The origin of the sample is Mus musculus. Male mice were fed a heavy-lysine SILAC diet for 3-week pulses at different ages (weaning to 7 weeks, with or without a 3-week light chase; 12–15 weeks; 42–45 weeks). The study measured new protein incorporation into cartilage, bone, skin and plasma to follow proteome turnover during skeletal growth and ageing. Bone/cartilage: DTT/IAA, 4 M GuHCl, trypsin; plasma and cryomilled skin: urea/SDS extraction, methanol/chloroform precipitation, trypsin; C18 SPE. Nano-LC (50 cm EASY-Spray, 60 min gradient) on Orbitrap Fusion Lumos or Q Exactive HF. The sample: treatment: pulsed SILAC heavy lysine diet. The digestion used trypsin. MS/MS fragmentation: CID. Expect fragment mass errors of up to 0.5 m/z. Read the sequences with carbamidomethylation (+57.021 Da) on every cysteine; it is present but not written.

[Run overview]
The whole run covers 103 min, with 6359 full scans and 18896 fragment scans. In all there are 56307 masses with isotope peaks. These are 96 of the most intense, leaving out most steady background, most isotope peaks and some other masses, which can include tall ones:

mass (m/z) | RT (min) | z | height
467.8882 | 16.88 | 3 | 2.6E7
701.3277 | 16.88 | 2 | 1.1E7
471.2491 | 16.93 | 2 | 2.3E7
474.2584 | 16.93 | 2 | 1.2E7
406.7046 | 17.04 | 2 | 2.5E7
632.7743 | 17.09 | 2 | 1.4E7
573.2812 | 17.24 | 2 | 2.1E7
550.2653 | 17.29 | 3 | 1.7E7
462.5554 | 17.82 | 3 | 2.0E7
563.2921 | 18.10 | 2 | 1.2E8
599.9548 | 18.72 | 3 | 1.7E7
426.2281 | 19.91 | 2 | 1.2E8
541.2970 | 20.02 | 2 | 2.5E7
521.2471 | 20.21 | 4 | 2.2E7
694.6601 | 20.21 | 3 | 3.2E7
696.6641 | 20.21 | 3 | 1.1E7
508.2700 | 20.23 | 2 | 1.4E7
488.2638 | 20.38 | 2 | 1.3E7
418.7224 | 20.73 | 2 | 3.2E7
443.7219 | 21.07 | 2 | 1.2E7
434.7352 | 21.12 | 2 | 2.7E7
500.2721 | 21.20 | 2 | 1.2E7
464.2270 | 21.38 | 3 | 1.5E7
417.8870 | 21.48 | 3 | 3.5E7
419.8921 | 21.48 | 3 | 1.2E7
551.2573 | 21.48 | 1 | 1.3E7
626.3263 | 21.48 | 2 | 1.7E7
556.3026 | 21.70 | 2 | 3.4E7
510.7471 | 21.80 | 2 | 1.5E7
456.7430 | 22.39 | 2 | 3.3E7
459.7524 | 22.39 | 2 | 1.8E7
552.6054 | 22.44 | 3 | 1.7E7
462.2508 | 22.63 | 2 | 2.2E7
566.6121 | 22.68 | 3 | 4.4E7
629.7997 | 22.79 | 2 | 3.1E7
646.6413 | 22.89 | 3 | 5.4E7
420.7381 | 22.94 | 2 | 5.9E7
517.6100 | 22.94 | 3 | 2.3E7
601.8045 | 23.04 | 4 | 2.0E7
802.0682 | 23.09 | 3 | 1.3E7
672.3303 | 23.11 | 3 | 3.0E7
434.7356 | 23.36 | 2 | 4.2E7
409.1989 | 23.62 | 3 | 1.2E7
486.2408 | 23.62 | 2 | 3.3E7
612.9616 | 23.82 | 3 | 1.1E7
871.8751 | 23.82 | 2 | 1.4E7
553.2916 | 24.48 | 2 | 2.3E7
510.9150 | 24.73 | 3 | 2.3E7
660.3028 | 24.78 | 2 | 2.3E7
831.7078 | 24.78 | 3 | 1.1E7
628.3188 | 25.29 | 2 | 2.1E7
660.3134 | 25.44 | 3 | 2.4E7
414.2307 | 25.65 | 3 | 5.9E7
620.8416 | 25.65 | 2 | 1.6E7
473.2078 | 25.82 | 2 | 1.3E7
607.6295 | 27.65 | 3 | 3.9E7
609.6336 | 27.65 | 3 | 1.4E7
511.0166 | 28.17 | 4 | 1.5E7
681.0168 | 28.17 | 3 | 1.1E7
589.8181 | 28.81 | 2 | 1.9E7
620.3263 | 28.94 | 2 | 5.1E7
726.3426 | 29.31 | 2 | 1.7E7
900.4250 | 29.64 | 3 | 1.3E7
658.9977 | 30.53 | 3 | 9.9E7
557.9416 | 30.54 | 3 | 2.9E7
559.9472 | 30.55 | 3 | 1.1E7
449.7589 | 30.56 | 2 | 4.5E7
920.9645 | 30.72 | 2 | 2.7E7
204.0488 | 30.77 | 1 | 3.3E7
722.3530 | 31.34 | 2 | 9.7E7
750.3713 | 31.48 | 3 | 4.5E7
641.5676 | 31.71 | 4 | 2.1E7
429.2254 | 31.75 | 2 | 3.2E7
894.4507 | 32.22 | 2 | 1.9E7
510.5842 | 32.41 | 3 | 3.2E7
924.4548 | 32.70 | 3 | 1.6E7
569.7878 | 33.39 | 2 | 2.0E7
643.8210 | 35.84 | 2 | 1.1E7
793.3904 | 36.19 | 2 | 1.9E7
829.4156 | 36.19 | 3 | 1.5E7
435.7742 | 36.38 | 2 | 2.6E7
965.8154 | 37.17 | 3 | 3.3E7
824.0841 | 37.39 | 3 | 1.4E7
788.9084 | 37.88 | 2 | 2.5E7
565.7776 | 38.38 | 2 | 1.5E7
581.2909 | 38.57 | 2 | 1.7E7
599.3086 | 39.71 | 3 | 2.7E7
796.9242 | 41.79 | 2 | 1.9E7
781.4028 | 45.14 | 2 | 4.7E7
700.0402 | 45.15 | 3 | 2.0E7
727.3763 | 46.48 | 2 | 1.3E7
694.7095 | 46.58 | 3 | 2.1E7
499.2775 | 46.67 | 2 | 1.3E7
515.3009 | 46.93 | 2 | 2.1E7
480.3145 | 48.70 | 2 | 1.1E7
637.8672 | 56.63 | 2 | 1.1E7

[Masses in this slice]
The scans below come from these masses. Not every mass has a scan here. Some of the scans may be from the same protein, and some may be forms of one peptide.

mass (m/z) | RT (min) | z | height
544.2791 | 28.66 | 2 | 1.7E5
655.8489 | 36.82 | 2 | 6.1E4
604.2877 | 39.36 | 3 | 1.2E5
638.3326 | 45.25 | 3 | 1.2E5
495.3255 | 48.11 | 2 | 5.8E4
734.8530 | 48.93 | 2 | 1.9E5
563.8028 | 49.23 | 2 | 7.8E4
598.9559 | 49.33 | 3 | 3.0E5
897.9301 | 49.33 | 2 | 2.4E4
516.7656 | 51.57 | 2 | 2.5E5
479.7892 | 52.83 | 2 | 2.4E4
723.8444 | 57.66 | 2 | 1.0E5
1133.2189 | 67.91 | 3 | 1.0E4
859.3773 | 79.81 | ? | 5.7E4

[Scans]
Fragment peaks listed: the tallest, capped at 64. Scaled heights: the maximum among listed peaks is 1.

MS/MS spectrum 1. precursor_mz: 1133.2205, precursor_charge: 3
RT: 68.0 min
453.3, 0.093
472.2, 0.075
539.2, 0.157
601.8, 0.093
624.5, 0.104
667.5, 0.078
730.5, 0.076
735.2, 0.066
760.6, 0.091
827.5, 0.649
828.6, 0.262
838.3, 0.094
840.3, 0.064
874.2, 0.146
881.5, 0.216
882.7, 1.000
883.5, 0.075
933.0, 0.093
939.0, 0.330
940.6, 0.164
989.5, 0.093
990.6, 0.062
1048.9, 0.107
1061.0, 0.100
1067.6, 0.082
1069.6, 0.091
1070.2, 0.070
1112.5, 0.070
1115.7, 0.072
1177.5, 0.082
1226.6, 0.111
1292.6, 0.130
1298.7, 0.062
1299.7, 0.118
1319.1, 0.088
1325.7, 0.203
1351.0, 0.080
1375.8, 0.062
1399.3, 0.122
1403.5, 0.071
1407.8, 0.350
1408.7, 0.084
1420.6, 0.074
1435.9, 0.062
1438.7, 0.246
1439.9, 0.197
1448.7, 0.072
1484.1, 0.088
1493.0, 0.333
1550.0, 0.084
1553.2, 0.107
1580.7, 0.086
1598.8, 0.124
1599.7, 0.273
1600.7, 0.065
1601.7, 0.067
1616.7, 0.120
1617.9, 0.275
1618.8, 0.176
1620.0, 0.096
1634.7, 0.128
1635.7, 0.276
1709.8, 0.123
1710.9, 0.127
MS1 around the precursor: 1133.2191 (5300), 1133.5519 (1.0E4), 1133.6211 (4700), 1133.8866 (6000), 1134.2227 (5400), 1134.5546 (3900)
Identified fragments:
453.3,b5-18
730.5,y6
760.6,y12(2+)
882.7,y14(2+)
939.0,y15(2+) or y24(3+)
989.5,y16(2+)
1177.5,y9
1226.6,y21(2+)
1292.6,y10
1325.7,b24-18(2+)
1351.0,y23(2+)
1403.5,b14-17
1407.8,y24(2+)
1420.6,b14
1493.0,y26(2+)
1550.0,y27(2+)
1599.7,y28(2+)
1616.7,b16-18
1634.7,b16
Peptide: EAVNGLNTM[Oxidation]NSDASTLPFNIDNFWENLK[Label:13C(6)]SK[Label:13C(6)] (near certain)

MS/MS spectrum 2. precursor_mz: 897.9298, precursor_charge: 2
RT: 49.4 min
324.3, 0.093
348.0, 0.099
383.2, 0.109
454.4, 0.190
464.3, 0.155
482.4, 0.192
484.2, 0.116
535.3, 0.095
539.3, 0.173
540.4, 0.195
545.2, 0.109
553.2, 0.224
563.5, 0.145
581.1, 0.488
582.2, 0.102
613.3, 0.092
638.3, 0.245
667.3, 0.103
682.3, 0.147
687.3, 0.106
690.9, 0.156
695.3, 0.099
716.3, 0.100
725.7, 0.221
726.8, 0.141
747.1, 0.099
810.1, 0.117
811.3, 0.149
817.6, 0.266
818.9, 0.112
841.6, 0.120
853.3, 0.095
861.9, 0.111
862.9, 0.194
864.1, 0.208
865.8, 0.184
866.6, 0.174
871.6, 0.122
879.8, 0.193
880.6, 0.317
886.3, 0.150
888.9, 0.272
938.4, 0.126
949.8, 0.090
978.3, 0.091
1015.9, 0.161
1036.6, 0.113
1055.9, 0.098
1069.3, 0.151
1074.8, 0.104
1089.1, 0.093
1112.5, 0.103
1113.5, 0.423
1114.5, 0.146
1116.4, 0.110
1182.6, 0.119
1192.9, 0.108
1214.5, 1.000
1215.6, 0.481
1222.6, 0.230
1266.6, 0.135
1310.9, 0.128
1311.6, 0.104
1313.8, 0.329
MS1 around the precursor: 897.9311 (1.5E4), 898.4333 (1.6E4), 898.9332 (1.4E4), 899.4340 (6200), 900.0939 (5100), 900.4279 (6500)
Identified fragments:
464.3,b5-18
482.4,b5
484.2,y4
553.2,a6
581.1,b6
582.2,b6 M+1
613.3,y5
682.3,b7
811.3,b8
818.9,y14(2+)
888.9,prec-18(2+)
1069.3,b10
1113.5,y9
1114.5,y9 M+1
1182.6,b11
1214.5,y10
1215.6,y10 M+1
1313.8,y11
Peptide: ASGEHVTEEEIESLMK[Label:13C(6)] (near certain)

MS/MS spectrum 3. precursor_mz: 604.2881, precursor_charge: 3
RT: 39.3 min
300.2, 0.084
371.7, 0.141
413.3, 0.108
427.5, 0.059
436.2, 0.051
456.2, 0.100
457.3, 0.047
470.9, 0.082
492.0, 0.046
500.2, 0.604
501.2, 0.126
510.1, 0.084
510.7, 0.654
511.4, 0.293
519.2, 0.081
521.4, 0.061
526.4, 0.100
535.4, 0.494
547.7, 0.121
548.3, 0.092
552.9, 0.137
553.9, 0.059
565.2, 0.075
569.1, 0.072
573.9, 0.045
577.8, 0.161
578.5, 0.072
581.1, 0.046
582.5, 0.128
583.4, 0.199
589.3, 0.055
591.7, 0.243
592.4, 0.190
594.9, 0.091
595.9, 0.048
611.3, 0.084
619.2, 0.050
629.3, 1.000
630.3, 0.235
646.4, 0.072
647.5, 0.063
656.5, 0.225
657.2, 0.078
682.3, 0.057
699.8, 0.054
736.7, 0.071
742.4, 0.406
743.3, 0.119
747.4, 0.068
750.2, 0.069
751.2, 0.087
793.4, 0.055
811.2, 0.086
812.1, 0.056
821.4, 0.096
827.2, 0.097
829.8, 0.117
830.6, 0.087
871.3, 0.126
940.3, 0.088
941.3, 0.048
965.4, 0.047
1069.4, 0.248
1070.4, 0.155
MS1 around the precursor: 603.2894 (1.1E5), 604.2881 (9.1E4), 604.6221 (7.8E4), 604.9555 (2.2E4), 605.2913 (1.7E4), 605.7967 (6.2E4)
Compared with scan 2, the neutral mass is about 16.00 Da heavier. Recurring here: that scan's b6, b7, b8 and b10. Shifted by that mass, divided by the ion's charge: scan 2's y4 to 500.2, y5 to 629.3, y14(2+) to 827.2.
Identified fragments:
300.2,y2
371.7,y6(2+)
413.3,y3
436.2,y7(2+)
470.9,b9(2+)
500.2,y4
501.2,y4 M+1
526.4,b10-18(2+)
535.4,b10(2+)
565.2,y9(2+)
581.1,b6
591.7,b11(2+)
611.3,y5-18
629.3,y5
630.3,y5 M+1
656.5,b12(2+) or y11-18(2+)
682.3,b7
699.8,b13(2+)
742.4,y6
743.3,y6 M+1
747.4,b14-18(2+)
793.4,b8-18
811.2,b8
812.1,b8 M+1
827.2,y14(2+)
829.8,b15(2+)
871.3,y7
940.3,b9
941.3,b9 M+1
1069.4,b10
1070.4,b10 M+1
Peptide: ASGEHVTEEEIESLM[Oxidation]K[Label:13C(6)] (near certain)

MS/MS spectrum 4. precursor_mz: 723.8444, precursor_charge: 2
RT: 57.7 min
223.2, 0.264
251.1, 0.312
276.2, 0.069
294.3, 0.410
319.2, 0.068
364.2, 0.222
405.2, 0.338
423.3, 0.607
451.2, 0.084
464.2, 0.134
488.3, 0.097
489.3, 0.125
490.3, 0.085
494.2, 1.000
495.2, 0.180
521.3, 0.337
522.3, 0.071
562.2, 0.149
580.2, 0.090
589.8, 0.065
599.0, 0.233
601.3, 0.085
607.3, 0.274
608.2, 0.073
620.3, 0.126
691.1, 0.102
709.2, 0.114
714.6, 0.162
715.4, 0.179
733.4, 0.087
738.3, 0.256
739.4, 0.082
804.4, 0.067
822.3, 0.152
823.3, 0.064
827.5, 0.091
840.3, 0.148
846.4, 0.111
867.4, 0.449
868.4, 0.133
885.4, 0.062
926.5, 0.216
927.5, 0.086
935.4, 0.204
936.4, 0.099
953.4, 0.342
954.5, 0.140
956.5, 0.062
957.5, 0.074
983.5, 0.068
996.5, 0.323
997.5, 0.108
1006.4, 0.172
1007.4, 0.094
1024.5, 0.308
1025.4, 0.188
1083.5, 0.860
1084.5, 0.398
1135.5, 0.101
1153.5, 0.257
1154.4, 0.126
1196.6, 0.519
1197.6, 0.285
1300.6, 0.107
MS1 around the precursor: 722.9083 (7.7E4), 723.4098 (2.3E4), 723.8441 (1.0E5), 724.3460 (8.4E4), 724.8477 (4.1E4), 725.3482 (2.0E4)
Identified fragments:
223.2,a2
251.1,b2
276.2,y2-18
294.3,y2
364.2,b3
405.2,y3-18
423.3,y3
451.2,b4
494.2,y4
495.2,y4 M+1
562.2,b5-18
580.2,b5
589.8,y10-18(2+)
599.0,y10(2+)
607.3,y5
608.2,y5 M+1
709.2,b6
738.3,y6
739.4,y6 M+1
822.3,b7-18
823.3,b7-18 M+1
840.3,b7
867.4,y7
868.4,y7 M+1
935.4,b8-18
936.4,b8-18 M+1
953.4,b8
954.5,b8 M+1
996.5,y8
997.5,y8 M+1
1006.4,b9-18
1007.4,b9-18 M+1
1024.5,b9
1025.4,b9 M+1
1083.5,y9
1084.5,y9 M+1
1135.5,b10-18
1153.5,b10
1154.4,b10 M+1
1196.6,y10
1197.6,y10 M+1
1300.6,b11
Peptide: SYLSEEMIAEFK (near certain)

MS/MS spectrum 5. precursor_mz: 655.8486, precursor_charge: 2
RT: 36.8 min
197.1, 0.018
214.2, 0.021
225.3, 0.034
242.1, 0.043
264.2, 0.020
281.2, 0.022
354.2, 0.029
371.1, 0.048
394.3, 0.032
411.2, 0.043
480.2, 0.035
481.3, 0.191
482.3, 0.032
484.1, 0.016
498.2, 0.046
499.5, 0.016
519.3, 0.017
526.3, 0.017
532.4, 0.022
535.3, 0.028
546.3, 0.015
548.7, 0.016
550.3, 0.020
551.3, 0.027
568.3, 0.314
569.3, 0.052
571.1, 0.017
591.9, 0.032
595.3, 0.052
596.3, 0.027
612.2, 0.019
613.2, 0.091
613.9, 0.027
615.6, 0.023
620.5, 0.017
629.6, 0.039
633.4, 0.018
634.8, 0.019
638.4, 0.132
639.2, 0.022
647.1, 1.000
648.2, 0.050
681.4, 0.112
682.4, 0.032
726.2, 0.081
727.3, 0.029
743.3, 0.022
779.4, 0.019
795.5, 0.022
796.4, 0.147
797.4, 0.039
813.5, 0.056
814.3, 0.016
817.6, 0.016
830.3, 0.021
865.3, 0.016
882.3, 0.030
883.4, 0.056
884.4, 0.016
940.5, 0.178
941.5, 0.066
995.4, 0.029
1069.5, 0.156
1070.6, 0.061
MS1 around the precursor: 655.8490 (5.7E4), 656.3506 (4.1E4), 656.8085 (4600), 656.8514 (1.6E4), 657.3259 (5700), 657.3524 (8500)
Identified fragments:
214.2,a2
242.1,b2
264.2,y2-17
281.2,y2
354.2,b3-17
371.1,b3
394.3,y3
411.2,b4-17
481.3,y4
482.3,y4 M+1
498.2,b5-17
535.3,y10(2+)
551.3,y5-17
568.3,y5
569.3,y5 M+1
591.9,y11(2+)
612.2,b6-18
613.2,b6-17
647.1,prec-18(2+)
681.4,y6
682.4,y6 M+1
726.2,b7-17
727.3,b7-17 M+1
743.3,b7
796.4,y7
797.4,y7 M+1
830.3,b8
883.4,y8
884.4,y8 M+1
940.5,y9
941.5,y9 M+1
1069.5,y10
1070.6,y10 M+1
Peptide: QIEGSDLSSLQK[Label:13C(6)] (near certain)

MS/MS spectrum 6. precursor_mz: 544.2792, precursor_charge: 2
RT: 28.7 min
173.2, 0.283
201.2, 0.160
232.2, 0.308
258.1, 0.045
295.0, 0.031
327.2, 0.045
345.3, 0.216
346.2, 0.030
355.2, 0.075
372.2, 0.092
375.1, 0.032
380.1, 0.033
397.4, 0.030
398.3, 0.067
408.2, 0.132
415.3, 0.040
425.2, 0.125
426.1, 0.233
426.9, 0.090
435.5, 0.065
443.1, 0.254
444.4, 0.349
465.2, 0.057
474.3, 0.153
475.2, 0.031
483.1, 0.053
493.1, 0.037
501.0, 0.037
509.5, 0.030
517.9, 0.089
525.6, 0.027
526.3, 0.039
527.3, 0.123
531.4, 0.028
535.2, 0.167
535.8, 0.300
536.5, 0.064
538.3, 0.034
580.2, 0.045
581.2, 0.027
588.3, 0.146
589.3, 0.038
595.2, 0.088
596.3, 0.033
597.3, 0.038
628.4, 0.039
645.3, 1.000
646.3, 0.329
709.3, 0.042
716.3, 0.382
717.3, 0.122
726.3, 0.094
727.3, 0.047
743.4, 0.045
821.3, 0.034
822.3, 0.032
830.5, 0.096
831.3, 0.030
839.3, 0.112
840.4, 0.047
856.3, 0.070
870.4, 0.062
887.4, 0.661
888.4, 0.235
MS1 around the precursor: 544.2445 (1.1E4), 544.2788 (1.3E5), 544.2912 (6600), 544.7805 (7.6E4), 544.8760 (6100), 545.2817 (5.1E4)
Identified fragments:
173.2,a2
201.2,b2
232.2,y2
258.1,b3
327.2,y3-18
345.3,y3
355.2,b4-17
372.2,b4
415.3,a5
425.2,b5-18
426.1,b5-17
426.9,b5-17 M+1
443.1,b5
444.4,y9(2+)
474.3,y4
475.2,y4 M+1
483.1,b6-17
535.2,prec-18(2+)
588.3,y5
589.3,y5 M+1
597.3,b7-17
645.3,y6
646.3,y6 M+1
716.3,y7
717.3,y7 M+1
726.3,b8-17
727.3,b8-17 M+1
743.4,b8
830.5,y8
831.3,y8 M+1
839.3,b9-17
840.4,b9-17 M+1
870.4,y9-17
887.4,y9
888.4,y9 M+1
Peptide: SLGNAGNEIGR (near certain)

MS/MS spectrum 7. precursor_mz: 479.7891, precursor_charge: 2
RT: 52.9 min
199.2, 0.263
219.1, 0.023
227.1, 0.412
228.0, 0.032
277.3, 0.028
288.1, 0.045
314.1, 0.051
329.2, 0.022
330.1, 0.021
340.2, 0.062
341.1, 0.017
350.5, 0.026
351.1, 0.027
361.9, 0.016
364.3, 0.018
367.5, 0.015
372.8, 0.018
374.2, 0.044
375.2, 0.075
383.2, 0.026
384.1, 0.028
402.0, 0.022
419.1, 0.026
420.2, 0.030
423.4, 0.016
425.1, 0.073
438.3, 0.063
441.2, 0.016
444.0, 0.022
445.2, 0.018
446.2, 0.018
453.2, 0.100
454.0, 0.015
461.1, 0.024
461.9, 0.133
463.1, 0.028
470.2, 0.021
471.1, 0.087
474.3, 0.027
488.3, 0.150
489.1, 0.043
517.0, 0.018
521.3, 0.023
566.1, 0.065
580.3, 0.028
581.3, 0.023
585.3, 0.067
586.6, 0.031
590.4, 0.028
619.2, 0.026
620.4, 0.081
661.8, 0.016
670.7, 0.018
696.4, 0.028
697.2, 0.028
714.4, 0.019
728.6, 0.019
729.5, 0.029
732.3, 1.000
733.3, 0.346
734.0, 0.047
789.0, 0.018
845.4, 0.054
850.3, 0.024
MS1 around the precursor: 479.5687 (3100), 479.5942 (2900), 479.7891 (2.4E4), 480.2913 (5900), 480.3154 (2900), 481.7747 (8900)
Identified fragments:
199.2,a2
227.1,b2
351.1,y3
374.2,b3
420.2,y4-18
438.3,y4
521.3,b4
580.3,a5
585.3,y5
732.3,y6
733.3,y6 M+1
845.4,y7
Peptide: ILFFSTPK[Label:13C(6)] (near certain)

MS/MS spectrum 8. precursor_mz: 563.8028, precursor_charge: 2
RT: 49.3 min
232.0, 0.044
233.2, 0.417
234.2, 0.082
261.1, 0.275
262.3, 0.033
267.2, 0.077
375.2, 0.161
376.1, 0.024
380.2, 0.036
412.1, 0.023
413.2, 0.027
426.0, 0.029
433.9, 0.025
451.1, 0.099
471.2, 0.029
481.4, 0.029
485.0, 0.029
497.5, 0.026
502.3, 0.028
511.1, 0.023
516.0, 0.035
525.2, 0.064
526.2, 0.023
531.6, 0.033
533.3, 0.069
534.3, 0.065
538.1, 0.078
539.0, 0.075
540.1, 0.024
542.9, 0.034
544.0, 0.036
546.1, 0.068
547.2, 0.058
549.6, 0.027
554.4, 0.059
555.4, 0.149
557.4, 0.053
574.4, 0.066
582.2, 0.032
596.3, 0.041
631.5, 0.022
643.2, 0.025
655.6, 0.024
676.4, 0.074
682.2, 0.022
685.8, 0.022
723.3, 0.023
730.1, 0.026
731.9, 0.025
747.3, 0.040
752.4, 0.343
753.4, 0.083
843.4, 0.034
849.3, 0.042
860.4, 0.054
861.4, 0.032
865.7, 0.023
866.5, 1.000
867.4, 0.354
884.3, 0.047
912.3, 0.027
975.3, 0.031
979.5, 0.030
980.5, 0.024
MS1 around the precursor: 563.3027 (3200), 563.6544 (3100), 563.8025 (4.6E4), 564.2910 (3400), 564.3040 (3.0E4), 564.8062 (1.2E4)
Identified fragments:
233.2,a2
261.1,b2
267.2,y2
375.2,b3
376.1,b3 M+1
380.2,y3
451.1,y4
533.3,a4
676.4,b5
747.3,b6
752.4,y6
753.4,y6 M+1
843.4,b7-17
860.4,b7
861.4,b7 M+1
866.5,y7
867.4,y7 M+1
979.5,y8
Peptide: FINWDAINK[Label:13C(6)] (near certain)

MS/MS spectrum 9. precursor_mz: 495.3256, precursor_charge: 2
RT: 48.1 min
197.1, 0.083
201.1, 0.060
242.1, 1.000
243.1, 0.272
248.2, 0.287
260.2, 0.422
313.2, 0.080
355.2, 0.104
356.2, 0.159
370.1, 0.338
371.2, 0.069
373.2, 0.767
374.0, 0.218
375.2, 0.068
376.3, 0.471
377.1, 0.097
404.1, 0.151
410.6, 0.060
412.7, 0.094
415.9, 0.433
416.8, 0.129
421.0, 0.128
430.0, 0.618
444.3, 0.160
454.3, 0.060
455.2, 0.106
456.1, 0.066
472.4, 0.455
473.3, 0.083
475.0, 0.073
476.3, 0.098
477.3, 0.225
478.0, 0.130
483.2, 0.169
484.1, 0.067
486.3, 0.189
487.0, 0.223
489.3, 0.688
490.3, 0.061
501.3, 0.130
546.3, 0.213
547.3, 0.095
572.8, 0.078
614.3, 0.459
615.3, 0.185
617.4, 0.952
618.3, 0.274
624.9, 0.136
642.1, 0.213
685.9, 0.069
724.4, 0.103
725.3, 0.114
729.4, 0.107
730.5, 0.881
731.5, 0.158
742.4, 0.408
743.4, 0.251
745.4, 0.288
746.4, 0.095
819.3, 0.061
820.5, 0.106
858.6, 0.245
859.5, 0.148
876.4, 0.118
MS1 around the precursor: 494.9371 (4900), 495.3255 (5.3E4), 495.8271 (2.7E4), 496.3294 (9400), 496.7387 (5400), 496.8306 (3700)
Identified fragments:
242.1,y2-18
248.2,b2
260.2,y2
355.2,y3-18
356.2,y3-17
373.2,y3
374.0,y3 M+1
376.3,b3
377.1,b3 M+1
430.0,b8(2+)
444.3,y4
486.3,prec-18(2+)
489.3,b4
490.3,b4 M+1
501.3,y5
546.3,b5
547.3,b5 M+1
614.3,y6
615.3,y6 M+1
617.4,b6
618.3,b6 M+1
730.5,b7
731.5,b7 M+1
742.4,y7
743.4,y7 M+1
858.6,b8
859.5,b8 M+1
Peptide: LK[Label:13C(6)]QIGALQL (near certain)

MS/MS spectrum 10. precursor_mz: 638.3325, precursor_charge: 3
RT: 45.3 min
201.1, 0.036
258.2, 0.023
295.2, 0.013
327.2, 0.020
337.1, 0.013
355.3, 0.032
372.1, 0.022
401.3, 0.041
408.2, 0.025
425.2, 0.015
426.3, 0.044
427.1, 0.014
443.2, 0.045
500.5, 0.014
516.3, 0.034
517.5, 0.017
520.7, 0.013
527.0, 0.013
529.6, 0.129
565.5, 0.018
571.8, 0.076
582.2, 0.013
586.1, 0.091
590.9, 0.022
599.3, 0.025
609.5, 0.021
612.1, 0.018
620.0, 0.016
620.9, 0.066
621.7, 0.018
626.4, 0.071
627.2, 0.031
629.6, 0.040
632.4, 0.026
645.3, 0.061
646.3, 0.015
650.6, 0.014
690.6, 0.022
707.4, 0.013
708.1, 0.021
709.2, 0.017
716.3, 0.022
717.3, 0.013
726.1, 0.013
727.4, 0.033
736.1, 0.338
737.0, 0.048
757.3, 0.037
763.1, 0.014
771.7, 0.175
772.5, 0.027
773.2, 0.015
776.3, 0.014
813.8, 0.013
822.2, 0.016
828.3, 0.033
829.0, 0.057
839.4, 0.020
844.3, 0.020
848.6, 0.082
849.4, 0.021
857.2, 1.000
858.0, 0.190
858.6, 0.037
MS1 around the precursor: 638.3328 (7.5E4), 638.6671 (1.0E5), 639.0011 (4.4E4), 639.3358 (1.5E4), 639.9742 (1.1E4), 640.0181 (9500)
Relative to scan 6, the neutral mass is about 825.43 Da heavier. Recurring here: that scan's b2, b3 and b5. Shifted by that mass, divided by the ion's charge: that scan's y9(2+) to 857.2 (y16(2+) here).
Identified fragments:
201.1,b2
258.2,b3
401.3,y3
443.2,b5
516.3,y4
529.6,y9(2+)
586.1,y10(2+)
599.3,b12(2+)
645.3,y5
646.3,y5 M+1
716.3,y6
717.3,y6 M+1
736.1,y13(2+)
771.7,y14(2+)
839.4,b9-17
848.6,y16-17(2+)
857.2,y16(2+)
Peptide: SLGNAGNEIGRQAEDIIR (near certain)

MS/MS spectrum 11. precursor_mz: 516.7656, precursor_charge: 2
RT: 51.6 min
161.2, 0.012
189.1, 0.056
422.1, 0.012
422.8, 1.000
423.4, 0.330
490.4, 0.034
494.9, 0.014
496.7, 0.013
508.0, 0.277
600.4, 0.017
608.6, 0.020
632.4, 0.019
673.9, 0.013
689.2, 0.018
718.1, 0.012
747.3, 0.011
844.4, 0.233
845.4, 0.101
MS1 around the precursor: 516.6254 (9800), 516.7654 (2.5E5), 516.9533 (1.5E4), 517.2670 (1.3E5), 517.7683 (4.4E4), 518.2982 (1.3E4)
Identified fragments:
189.1,b2
422.8,y6(2+)
508.0,prec-18(2+)
844.4,y6
845.4,y6 M+1
Peptide: STPFFNWK[Label:13C(6)] (likely)

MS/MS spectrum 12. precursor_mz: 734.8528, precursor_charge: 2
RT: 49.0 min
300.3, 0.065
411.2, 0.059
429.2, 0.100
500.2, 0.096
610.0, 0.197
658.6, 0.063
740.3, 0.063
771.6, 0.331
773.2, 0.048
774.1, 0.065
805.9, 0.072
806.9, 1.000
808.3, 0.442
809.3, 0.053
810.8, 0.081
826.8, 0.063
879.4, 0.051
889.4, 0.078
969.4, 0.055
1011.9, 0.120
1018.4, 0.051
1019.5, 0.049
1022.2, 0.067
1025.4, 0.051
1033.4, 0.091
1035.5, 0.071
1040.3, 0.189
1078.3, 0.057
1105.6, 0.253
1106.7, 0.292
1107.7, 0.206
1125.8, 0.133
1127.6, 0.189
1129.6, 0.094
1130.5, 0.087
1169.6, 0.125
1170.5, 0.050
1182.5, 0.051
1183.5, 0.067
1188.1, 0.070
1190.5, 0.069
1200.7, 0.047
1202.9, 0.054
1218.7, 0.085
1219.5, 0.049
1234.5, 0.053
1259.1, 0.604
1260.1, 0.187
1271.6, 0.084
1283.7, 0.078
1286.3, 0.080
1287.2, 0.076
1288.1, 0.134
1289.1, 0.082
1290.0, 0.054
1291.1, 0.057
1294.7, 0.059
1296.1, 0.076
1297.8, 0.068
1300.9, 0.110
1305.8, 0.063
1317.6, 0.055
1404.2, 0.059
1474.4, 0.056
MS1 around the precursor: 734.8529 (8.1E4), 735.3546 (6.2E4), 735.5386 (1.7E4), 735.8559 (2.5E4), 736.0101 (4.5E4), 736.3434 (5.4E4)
Relative to scan 4, the neutral mass is about 22.02 Da heavier. Moved by the same mass, divided by the ion's charge: that scan's y7 to 889.4, y8 to 1018.4, y9 to 1105.6, y10 to 1218.7, y10(2+) to 610.0.
Identified fragments:
300.3,y2
411.2,y3-18
429.2,y3
500.2,y4
610.0,y10(2+)
889.4,y7
969.4,b8
1018.4,y8
1040.3,b9
1105.6,y9
1169.6,b10
1170.5,b10 M+1
1200.7,y10-18
1218.7,y10
1219.5,y10 M+1
Peptide: SYLSEEM[Oxidation]IAEFK[Label:13C(6)] (very likely)

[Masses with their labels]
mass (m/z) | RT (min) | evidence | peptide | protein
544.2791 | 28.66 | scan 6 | SLGNAGNEIGR | Dmkn
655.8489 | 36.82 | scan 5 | QIEGSDLSSLQK[Label:13C(6)] | Dmkn
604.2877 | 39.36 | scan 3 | ASGEHVTEEEIESLM[Oxidation]K[Label:13C(6)] | Tnnc2
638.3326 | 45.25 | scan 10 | SLGNAGNEIGRQAEDIIR | Dmkn
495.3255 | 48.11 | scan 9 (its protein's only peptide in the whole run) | LK[Label:13C(6)]QIGALQL | Glrx (rests on one peptide)
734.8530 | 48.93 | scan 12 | SYLSEEM[Oxidation]IAEFK[Label:13C(6)] | Tnnc2
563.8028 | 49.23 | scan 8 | FINWDAINK[Label:13C(6)] | Dmkn
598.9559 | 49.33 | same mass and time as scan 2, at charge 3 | ASGEHVTEEEIESLMK[Label:13C(6)] | Tnnc2
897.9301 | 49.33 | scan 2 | ASGEHVTEEEIESLMK[Label:13C(6)] | Tnnc2
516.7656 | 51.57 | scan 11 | STPFFNWK[Label:13C(6)] (uncertain) | Dmkn, if the peptide is right
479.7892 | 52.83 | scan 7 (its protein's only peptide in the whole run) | ILFFSTPK[Label:13C(6)] | Psmd8 (rests on one peptide)
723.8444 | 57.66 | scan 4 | SYLSEEMIAEFK | Tnnc2
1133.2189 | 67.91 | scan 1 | EAVNGLNTM[Oxidation]NSDASTLPFNIDNFWENLK[Label:13C(6)]SK[Label:13C(6)] | Dmkn
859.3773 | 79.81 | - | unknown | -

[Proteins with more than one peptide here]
- Scans 1, 5, 6, 8 and 10: 5 peptides of Dermokine (Dmkn, Q6P253). These scans cover residues 97-114, 364-393, 396-404 and 436-447 of its 517 residues. Scan 11 may belong here too.
- Scans 2, 3, 4 and 12: 2 peptides of Troponin C, skeletal muscle (Tnnc2, P20801). These scans cover residues 10-21 and 122-137 of its 160 residues.